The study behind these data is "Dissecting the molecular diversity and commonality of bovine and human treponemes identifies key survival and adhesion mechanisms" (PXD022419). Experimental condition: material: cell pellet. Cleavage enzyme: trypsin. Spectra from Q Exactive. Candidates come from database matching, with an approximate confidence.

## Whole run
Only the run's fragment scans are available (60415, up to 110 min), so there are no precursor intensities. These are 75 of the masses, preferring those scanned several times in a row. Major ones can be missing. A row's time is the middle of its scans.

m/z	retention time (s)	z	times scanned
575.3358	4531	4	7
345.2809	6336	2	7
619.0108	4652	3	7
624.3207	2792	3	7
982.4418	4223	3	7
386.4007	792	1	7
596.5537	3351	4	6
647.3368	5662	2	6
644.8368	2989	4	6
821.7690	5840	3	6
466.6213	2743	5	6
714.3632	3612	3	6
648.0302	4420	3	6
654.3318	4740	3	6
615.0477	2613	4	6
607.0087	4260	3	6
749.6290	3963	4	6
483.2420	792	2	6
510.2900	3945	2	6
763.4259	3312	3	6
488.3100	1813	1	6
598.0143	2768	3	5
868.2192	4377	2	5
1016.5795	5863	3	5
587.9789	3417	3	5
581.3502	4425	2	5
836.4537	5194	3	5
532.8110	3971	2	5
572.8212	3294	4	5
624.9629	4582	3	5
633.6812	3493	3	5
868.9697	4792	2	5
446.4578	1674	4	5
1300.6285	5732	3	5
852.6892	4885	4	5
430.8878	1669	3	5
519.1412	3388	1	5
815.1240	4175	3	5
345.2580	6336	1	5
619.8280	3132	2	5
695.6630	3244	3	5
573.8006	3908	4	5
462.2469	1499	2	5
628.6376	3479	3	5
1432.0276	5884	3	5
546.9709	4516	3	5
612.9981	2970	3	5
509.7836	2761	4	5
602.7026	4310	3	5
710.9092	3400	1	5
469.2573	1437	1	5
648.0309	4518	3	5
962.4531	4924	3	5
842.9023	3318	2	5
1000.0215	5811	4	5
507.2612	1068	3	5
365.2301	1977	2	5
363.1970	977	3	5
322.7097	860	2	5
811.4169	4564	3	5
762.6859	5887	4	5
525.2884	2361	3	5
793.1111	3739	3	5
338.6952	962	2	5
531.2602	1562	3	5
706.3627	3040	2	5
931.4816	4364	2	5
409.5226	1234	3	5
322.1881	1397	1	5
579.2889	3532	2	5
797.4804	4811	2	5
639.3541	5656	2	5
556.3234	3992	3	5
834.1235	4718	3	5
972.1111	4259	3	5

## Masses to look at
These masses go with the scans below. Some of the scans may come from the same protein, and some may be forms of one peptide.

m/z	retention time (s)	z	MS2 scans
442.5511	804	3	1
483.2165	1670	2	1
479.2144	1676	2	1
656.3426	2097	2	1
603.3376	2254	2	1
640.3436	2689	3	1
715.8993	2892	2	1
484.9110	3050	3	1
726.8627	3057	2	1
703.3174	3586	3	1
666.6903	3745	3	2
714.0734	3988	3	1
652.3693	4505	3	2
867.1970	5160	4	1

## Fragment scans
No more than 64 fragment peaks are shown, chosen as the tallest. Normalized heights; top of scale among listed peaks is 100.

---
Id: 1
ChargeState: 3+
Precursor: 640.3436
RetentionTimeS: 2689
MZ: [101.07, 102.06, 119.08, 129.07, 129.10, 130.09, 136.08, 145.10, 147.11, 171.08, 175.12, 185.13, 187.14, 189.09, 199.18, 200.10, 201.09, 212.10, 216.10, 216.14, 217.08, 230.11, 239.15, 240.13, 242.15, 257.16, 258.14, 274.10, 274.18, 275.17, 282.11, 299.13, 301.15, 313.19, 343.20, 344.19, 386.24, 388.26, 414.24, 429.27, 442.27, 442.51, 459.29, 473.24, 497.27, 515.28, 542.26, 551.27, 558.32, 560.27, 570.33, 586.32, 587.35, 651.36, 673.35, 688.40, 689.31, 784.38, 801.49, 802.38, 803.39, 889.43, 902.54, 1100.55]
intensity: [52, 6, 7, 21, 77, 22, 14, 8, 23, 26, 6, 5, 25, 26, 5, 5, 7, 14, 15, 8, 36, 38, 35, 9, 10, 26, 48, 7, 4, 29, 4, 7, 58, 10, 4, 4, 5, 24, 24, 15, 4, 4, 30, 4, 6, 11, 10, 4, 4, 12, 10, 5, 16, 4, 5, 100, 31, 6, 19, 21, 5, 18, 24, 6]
Leading candidate: TDGSKAELSQTITQAIQK, probability 99%
Fragment ions:
102.06: imm. E
129.10: y1-H2O
130.09: y1-NH3
147.11: y1
185.13: AI internal
189.09: a2
200.10: QA internal
201.09: AE internal
212.10: QT-H2O internal
216.10: SQ internal
216.14: SK internal
217.08: b2
230.11: QT internal
242.15: IQ internal
257.16: y2-H2O
258.14: y2-NH3
274.10: b3
275.17: y2
301.15: TQA internal
313.19: QAI internal
343.20: QTI internal
344.19: GSKA internal
388.26: y3
414.24: ITQA internal
442.27: y4-NH3
459.29: y4
542.26: b6-H2O
551.27: b11-NH3 2+
560.27: b6
570.33: y5-NH3
587.35: y5
688.40: y6
689.31: b7
784.38: b8-H2O
801.49: y7
889.43: b9
902.54: y8

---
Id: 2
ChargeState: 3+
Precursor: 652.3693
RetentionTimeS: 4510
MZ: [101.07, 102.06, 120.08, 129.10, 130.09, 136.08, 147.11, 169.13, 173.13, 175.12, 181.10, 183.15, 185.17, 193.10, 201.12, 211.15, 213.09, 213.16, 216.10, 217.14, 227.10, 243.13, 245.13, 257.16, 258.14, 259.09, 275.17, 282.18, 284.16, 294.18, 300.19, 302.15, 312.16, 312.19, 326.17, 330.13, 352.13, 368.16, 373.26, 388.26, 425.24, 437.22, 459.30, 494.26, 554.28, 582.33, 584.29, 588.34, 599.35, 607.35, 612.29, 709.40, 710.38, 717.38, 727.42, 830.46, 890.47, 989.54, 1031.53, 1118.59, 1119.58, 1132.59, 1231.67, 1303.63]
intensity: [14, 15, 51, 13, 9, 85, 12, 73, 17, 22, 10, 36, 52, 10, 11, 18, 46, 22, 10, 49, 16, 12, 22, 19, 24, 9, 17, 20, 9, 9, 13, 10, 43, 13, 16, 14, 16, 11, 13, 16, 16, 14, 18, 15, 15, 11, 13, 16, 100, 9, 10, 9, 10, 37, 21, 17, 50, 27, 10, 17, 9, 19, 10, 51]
Leading candidate: VISLPDVLEVYQPEVVR, probability 99%
Fragment ions:
101.07: imm. Q
102.06: imm. E
136.08: imm. Y
175.12: y1
185.17: a2
213.16: b2
257.16: y2-NH3
282.18: b3-H2O
300.19: b3
312.16: PDV internal
326.17: LPD internal
373.26: y3
425.24: LPDV internal
554.28: PDVLE internal
582.33: y5-NH3
599.35: y5
709.40: y6-H2O
710.38: y6-NH3
727.42: y6
890.47: y7
989.54: y8
1118.59: y9
1231.67: y10

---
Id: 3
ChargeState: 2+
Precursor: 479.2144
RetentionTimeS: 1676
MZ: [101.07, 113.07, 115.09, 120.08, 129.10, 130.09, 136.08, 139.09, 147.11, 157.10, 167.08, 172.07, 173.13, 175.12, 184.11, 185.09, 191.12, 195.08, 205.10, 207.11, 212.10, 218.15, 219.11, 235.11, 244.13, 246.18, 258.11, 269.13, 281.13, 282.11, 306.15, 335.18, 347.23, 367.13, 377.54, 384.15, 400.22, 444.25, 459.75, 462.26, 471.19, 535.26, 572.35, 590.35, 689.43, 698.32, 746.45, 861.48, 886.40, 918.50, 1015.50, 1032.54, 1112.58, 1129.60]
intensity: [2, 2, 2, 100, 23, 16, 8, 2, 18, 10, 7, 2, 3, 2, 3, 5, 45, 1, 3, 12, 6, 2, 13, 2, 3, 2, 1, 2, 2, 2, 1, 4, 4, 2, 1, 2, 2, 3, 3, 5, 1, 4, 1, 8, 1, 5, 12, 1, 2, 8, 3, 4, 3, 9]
Leading candidate: AGMYAEGMK, probability 90%
Fragment ions:
101.07: a2
129.10: y1-H2O
130.09: y1-NH3
136.08: imm. Y
147.11: y1
335.18: y3
535.26: y5
698.32: y6
886.40: y8
Probable co-eluting peptide: AFSPNGDGVKDTVK, charge 3, m/z 478.91; its peaks: b2 219.11, y2 246.18, b3 306.15, y3 347.23, y4 462.26, y5 590.35, y7 746.45, y8 861.48, y10 1032.54

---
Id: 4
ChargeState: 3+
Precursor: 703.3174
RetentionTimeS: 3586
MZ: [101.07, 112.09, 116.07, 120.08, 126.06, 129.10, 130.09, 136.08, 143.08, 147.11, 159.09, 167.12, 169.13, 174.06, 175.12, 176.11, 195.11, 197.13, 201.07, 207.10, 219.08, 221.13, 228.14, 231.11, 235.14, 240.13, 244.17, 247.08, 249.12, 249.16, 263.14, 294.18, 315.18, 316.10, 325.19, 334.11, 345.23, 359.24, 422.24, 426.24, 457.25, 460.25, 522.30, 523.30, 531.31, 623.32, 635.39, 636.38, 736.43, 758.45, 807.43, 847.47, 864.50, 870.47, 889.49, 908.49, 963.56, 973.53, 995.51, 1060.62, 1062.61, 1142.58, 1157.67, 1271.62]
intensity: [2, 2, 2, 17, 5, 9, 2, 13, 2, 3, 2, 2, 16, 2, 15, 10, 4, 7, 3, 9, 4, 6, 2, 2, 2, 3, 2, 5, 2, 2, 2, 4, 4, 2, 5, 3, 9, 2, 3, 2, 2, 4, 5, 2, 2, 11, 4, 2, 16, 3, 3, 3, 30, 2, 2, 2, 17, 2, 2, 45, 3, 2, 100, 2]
Leading candidate: MDSMDEKEFSTALYDVAR, probability 99%
Fragment ions:
112.09: imm. R-NH3
120.08: imm. F
136.08: imm. Y
175.12: y1
219.08: a2
247.08: b2
316.10: b3-H2O
334.11: b3
345.23: y3
460.25: y4
623.32: y5
807.43: y7
908.49: y8
995.51: y9
1142.58: y10
1271.62: y11
Probable co-eluting peptide: FTPPVQTLYALR, charge 2, m/z 703.40; its peaks: b2 249.12, y3 359.24, y4 522.30, y5 635.39, y6 736.43, y7 864.50, y8 963.56, y9 1060.62, y10 1157.67

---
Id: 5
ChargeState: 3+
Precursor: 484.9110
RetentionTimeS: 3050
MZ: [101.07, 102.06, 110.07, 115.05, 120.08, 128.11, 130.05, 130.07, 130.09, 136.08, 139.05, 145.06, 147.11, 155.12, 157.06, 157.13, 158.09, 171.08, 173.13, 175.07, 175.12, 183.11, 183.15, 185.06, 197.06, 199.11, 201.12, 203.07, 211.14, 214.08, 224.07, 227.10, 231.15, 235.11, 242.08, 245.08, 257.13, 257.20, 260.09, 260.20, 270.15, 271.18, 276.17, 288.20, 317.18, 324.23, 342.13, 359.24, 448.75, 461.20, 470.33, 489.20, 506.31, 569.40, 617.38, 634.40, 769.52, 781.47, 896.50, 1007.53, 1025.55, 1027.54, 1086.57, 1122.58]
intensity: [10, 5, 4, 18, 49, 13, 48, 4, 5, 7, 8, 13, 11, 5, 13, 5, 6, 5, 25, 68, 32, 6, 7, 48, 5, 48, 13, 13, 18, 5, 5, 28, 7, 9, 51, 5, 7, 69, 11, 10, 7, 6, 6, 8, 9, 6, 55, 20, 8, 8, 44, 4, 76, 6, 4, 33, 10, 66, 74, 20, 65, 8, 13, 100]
Leading candidate: DSGAPEDFKFALR, probability 99%
Fragment ions:
102.06: imm. E
120.08: imm. F
145.06: SG internal
158.09: y1-NH3
175.07: a2
175.12: y1
185.06: b2-H2O
199.11: PE-CO internal
203.07: b2
227.10: PE internal
242.08: b3-H2O
245.08: ED internal
260.09: b3
271.18: y2-NH3
276.17: FK internal
288.20: y2
342.13: PED internal
359.24: y3
448.75: y7 2+
489.20: PEDF internal
506.31: y4
617.38: y5-NH3
634.40: y5
781.47: y6
896.50: y7
1007.53: y8-H2O
1025.55: y8

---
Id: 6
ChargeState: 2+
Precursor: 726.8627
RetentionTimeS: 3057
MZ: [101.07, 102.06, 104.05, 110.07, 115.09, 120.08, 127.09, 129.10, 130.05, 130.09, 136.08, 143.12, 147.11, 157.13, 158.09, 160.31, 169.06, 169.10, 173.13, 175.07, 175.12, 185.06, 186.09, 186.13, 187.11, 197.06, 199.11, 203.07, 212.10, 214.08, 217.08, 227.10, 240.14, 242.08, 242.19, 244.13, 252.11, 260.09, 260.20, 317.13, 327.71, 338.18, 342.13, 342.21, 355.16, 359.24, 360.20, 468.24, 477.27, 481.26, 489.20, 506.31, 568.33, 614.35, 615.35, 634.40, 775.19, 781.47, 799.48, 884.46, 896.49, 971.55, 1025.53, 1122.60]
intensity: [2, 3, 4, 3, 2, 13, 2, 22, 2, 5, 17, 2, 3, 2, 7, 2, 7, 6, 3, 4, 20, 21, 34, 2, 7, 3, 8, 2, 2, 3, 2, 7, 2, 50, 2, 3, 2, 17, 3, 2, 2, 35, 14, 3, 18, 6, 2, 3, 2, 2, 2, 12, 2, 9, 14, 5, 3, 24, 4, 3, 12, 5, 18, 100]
The same neutral mass as scan 5, at another charge and at about the same time. Shared peaks include that scan's b2, b3, y1, y3, y4, y5, y6 and y7.
Leading candidate: DSGAPEDFKFALR, probability 99%
Fragment ions:
102.06: imm. E
120.08: imm. F
158.09: y1-NH3
169.10: AP internal
175.07: a2
175.12: y1
185.06: b2-H2O
199.11: PE-CO internal
203.07: b2
227.10: PE internal
242.08: b3-H2O
260.09: b3
342.13: PED internal
342.21: y3-NH3
355.16: GAPE internal
359.24: y3
489.20: PEDF internal
506.31: y4
634.40: y5
781.47: y6
896.49: y7
1122.60: y9

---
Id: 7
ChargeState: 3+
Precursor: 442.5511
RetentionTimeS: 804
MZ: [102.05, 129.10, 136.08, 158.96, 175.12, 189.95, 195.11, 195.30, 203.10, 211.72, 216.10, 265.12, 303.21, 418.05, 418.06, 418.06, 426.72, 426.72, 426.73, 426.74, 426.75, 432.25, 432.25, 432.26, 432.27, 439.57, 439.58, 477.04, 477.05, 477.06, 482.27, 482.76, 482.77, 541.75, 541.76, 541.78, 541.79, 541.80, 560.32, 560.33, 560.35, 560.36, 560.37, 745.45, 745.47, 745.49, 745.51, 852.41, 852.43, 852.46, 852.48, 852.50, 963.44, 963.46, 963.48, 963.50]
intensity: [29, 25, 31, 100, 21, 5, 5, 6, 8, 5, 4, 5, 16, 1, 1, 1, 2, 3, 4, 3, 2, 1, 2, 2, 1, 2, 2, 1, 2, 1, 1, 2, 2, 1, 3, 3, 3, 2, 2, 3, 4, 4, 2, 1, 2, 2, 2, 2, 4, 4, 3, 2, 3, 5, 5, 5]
Leading candidate: NETEYEKEKR, probability 99%
Fragment ions:
102.05: imm. E
136.08: imm. Y
175.12: y1
216.10: a2
303.21: y2
426.73: y6 2+
432.25: y3
541.78: y8 2+
560.35: y4
852.46: y6
963.48: y7-H2O

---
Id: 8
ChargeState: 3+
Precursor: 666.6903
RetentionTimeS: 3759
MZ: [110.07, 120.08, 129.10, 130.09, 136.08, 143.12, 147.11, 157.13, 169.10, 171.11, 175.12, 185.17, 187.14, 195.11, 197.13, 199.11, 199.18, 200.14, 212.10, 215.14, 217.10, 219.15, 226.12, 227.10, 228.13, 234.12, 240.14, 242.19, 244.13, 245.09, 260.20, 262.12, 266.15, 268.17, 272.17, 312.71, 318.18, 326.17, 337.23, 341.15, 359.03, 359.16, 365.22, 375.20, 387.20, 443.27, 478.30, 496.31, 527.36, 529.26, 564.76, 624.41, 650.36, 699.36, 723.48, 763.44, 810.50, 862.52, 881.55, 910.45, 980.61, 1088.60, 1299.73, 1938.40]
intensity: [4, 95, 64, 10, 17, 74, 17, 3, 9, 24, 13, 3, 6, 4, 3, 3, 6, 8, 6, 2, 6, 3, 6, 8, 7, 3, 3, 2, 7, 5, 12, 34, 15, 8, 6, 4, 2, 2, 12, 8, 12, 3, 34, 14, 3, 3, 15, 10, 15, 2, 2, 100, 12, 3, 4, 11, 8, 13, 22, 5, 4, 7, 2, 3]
Leading candidate: KVPENMPNPEVLAQYLR, probability 90%
Fragment ions:
136.08: imm. Y
175.12: y1
650.36: y5
699.36: b6
763.44: y6
862.52: y7
910.45: b8
1088.60: y9
1299.73: y11
Probable co-eluting peptide: AVFNLLDDKVASVPPAVLK, charge 3, m/z 666.06; its peaks: y1 147.11, b2 171.11, y2 260.20, b3 318.18, y5 527.36, y6 624.41, y7 723.48, y8 810.50, y9 881.55, y10 980.61

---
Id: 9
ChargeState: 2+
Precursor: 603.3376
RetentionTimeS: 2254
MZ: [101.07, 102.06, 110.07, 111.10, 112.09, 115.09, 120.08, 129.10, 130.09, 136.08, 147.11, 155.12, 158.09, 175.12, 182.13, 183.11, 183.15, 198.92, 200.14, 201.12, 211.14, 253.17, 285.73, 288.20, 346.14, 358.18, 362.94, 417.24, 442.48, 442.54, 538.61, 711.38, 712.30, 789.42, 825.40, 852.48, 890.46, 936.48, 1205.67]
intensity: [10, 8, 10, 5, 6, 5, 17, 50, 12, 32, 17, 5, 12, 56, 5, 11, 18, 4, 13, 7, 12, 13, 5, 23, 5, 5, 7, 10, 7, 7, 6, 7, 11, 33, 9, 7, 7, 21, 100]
Leading candidate: none found

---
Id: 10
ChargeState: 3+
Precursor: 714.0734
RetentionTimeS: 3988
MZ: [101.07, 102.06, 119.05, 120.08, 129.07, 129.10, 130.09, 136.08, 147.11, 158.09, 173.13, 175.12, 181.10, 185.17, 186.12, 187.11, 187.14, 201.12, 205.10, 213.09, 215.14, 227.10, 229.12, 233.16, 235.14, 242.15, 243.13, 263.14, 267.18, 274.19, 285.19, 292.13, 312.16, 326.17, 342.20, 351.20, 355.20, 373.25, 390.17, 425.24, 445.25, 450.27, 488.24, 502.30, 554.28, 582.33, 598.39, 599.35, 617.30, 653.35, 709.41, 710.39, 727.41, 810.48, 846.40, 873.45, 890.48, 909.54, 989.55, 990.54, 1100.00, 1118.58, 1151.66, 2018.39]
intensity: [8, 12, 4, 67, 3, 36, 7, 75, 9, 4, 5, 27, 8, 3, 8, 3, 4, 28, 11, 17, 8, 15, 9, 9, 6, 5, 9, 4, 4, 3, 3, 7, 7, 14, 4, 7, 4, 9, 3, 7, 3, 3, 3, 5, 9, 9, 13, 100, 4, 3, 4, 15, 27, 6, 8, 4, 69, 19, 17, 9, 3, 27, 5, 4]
Relative to scan 2, this peptide measures about 185.11 Da heavier. Shared peaks include that scan's y1, y3, y5, y6, y7, y8 and y9.
Leading candidate: GKVISLPDVLEVYQPEVVR, probability 99%
Fragment ions:
101.07: imm. Q
102.06: imm. E
136.08: imm. Y
158.09: y1-NH3
173.13: IS-CO internal
175.12: y1
186.12: b2
201.12: IS internal
213.09: PD internal
227.10: PE internal
229.12: EV internal
235.14: VY-CO internal
243.13: y4-NH3 2+
263.14: VY internal
267.18: b3-H2O
274.19: y2
285.19: b3
292.13: YQ internal
312.16: PDV internal
326.17: LPD internal
342.20: VLE internal
355.20: y6-H2O 2+
373.25: y3
425.24: LPDV internal
502.30: y4
554.28: PDVLE internal
582.33: y5-NH3
598.39: b6
599.35: y5
653.35: PDVLEV internal
709.41: y6-H2O
710.39: y6-NH3
727.41: y6
810.48: b8
873.45: y7-NH3
890.48: y7
909.54: b9
989.55: y8
1118.58: y9
1151.66: b11

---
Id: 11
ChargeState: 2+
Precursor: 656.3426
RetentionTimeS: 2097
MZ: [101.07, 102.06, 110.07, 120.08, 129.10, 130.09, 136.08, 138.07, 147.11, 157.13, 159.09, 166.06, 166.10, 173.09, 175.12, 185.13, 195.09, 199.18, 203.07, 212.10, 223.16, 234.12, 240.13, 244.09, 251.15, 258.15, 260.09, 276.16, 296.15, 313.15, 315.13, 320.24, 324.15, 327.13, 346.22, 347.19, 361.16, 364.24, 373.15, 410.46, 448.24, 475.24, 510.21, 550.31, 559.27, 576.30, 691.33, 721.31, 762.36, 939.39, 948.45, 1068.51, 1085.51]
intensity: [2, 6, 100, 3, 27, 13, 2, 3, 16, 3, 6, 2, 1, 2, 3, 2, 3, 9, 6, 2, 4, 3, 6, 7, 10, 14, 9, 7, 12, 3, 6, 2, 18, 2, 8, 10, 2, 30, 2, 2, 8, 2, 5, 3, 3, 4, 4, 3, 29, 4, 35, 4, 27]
Leading candidate: LLHWADQTAEK, probability 99%
Fragment ions:
101.07: imm. Q
102.06: imm. E
110.07: imm. H
129.10: y1-H2O
130.09: y1-NH3
147.11: y1
159.09: imm. W
173.09: TA internal
199.18: a2
223.16: LH-CO internal
244.09: DQ internal
251.15: LH internal
258.15: y2-H2O
276.16: y2
296.15: HW-CO internal
315.13: ADQ internal
324.15: HW internal
346.22: b3-H2O
347.19: y3
364.24: b3
373.15: WAD internal
448.24: y4
550.31: b4
559.27: y5-NH3
576.30: y5
691.33: y6
762.36: y7
948.45: y8
1085.51: y9

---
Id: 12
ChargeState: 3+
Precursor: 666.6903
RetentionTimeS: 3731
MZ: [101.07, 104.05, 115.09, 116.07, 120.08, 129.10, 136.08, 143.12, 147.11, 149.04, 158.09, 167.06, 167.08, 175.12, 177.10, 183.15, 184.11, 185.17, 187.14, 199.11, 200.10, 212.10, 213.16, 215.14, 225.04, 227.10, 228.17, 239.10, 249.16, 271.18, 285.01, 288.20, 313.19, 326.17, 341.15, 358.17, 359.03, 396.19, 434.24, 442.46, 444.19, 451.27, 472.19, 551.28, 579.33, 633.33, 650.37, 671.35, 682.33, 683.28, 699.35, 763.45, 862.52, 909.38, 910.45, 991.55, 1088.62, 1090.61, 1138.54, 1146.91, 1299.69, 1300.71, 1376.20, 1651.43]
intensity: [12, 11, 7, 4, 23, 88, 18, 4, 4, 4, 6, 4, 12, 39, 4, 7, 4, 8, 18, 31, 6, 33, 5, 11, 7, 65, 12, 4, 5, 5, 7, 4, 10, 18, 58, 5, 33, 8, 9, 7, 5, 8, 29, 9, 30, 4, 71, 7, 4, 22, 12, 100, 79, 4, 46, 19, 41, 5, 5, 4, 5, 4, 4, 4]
The same precursor as scan 8 and at about the same time. Shared peaks include scan 8's b6, b8, y1, y5, y6, y7 and y9.
Leading candidate: KVPENMPNPEVLAQYLR, probability 99%
Fragment ions:
101.07: imm. Q
104.05: imm. M
136.08: imm. Y
158.09: y1-NH3
175.12: y1
184.11: PN-CO internal
185.17: VL-CO internal
199.11: PE-CO internal
200.10: AQ internal
212.10: PN internal
213.16: VL internal
227.10: PE internal
228.17: b2
271.18: y2-NH3
288.20: y2
313.19: LAQ internal
326.17: VPE internal
341.15: PEN internal
434.24: y3-NH3
451.27: y3
472.19: PENM internal
551.28: b5-NH3
579.33: y4
650.37: y5
671.35: a6
682.33: b6-NH3
683.28: PENMPN internal
699.35: b6
763.45: y6
862.52: y7
910.45: b8
991.55: y8
1088.62: y9

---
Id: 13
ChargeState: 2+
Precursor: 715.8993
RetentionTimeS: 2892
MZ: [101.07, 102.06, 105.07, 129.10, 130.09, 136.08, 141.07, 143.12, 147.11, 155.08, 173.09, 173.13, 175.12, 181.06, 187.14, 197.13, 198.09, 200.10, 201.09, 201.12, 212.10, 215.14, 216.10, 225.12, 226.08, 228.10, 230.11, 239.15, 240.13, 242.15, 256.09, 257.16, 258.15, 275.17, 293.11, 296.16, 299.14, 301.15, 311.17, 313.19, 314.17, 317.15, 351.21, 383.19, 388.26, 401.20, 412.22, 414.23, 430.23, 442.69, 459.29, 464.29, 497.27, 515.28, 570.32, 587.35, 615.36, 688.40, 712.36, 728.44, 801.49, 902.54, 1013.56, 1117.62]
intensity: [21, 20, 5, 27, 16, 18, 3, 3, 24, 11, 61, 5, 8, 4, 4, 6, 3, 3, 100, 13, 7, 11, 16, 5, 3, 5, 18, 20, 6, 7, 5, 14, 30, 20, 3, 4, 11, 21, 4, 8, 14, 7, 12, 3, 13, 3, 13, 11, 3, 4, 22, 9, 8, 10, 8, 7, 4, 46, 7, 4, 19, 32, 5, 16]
Relative to scan 1, the neutral mass is about 488.22 Da lighter. Recurring here: that scan's y1, y2, y3, y4, y5, y6, y7 and y8. Moved by the same mass: scan 1's b7 to 201.09 (b2 here), b9 to 401.20 (b4 here).
Leading candidate: AELSQTITQAIQK, probability 99%
Fragment ions:
101.07: imm. Q
102.06: imm. E
129.10: y1-H2O
130.09: y1-NH3
147.11: y1
173.09: a2
173.13: LS-CO internal
187.14: TI-CO internal
197.13: TI-H2O internal
198.09: SQ-H2O internal
200.10: QA internal
201.09: b2
201.12: LS internal
212.10: QT-H2O internal
215.14: TI internal
216.10: SQ internal
230.11: QT internal
242.15: IQ internal
257.16: y2-H2O
258.15: y2-NH3
275.17: y2
296.16: b3-H2O
299.14: SQT-H2O internal
301.15: TQA internal
313.19: QAI internal
314.17: b3
317.15: SQT internal
383.19: b4-H2O
388.26: y3
401.20: b4
414.23: ITQA internal
430.23: LSQT internal
459.29: y4
570.32: y5-NH3
587.35: y5
688.40: y6
801.49: y7
902.54: y8
1013.56: y9-NH3
1117.62: y10

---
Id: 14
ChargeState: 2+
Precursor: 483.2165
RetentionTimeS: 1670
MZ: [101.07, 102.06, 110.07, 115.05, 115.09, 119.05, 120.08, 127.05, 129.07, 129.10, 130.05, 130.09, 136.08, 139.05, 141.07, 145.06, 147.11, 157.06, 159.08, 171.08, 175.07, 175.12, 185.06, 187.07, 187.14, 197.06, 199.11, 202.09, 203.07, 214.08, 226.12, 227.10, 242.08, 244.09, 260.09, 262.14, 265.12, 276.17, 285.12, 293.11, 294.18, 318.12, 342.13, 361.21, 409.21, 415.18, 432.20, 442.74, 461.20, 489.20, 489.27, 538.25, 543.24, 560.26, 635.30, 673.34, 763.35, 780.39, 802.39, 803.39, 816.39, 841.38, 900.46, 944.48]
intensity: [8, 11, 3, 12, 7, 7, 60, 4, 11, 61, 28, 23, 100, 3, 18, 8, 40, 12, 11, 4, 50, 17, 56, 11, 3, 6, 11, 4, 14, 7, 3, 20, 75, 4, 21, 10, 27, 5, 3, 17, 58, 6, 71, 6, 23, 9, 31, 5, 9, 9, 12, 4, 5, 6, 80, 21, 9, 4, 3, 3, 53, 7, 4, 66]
Against scan 6, the neutral mass is about 487.29 Da lighter. Recurring here: scan 6's b2 and b3. Shifted by that mass: that scan's y5 to 147.11 (y1 here), y6 to 294.18 (y2 here), y7 to 409.21 (y3 here), y9 to 635.30 (y5 here).
Leading candidate: DSGAPEDFK, probability 99%
Fragment ions:
102.06: imm. E
120.08: imm. F
129.10: y1-H2O
130.09: y1-NH3
147.11: y1
175.07: a2
185.06: b2-H2O
203.07: b2
226.12: GAP internal
242.08: b3-H2O
260.09: b3
276.17: y2-H2O
294.18: y2
342.13: PED internal
409.21: y3
489.20: PEDF internal
538.25: y4
635.30: y5
Probable co-eluting peptide: YEIQPC[Carbamidomethyl]R, charge 2, m/z 483.23; its peaks: y1 175.12, b2 293.11, y3 432.20, y4 560.26, y5 673.34, y6 802.39

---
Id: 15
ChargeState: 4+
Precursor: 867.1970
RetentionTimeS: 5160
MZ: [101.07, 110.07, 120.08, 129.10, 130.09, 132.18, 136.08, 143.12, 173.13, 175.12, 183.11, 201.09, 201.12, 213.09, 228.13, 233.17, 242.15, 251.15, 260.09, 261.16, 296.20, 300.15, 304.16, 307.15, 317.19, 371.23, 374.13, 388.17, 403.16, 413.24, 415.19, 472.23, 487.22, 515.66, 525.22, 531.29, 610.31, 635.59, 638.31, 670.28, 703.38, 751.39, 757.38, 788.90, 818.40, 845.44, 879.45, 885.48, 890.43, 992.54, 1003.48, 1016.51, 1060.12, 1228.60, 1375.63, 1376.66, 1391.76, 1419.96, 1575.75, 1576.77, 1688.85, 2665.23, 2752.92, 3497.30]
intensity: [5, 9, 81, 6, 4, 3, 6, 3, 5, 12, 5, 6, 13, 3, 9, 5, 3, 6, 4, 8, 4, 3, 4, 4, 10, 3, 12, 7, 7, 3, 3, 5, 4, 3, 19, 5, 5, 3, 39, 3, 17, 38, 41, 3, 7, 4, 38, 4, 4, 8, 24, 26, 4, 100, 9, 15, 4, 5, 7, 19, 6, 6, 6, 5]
Leading candidate: HLC[Carbamidomethyl]NLLQINSGDIEAVISLFPDMKPEQVER, probability 99%
Fragment ions:
101.07: imm. Q
110.07: imm. H
120.08: imm. F
173.13: IS-CO internal
175.12: y1
183.11: IS-H2O internal
201.09: EA internal
201.12: IS internal
213.09: PD internal
228.13: NL internal
242.15: LQ internal
251.15: b2
260.09: SGD internal
300.15: EAV internal
304.16: y2
371.23: AVIS internal
374.13: NSGD internal
388.17: LC[Carbamidomethyl]N internal
472.23: PDMK internal
525.22: b4
531.29: y4
610.31: a5
638.31: b5
751.39: b6
757.38: y6
879.45: b7
885.48: y7
992.54: b8
1016.51: y8
1228.60: y10
1575.75: y13
1688.85: y14
Probable co-eluting peptide: IFIENGADGIVFGFLNADGTLDAAR, charge 3, m/z 866.11; its peaks: b2 261.16, y3 317.19, y7 703.38, y8 818.40, y10 1003.48

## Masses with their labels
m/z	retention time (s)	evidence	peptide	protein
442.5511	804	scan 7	NETEYEKEKR	lysS
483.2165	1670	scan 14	DSGAPEDFK	lysS
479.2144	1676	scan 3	AGMYAEGMK	lysS
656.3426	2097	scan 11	LLHWADQTAEK	lysS
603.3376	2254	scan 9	not assigned	-
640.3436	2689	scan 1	TDGSKAELSQTITQAIQK	lysS
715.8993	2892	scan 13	AELSQTITQAIQK	lysS
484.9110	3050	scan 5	DSGAPEDFKFALR	lysS
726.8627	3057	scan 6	DSGAPEDFKFALR	lysS
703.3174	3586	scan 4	MDSMDEKEFSTALYDVAR	lysS
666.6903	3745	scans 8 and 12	KVPENMPNPEVLAQYLR	lysS
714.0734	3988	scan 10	GKVISLPDVLEVYQPEVVR	lysS
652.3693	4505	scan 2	VISLPDVLEVYQPEVVR	lysS
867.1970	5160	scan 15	HLC[Carbamidomethyl]NLLQINSGDIEAVISLFPDMKPEQVER	lysS

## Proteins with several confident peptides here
- Scans 1, 2, 3, 4, 5, 6, 7, 8, 10, 11, 12, 13, 14 and 15: 12 peptides of Lysine--tRNA ligase (lysS, A0AAE6IV12, Treponema phagedenis). These scans cover residues 7-17, 79-95, 141-149, 293-311, 353-362, 384-413, 427-457 and 466-483 of its 528 residues.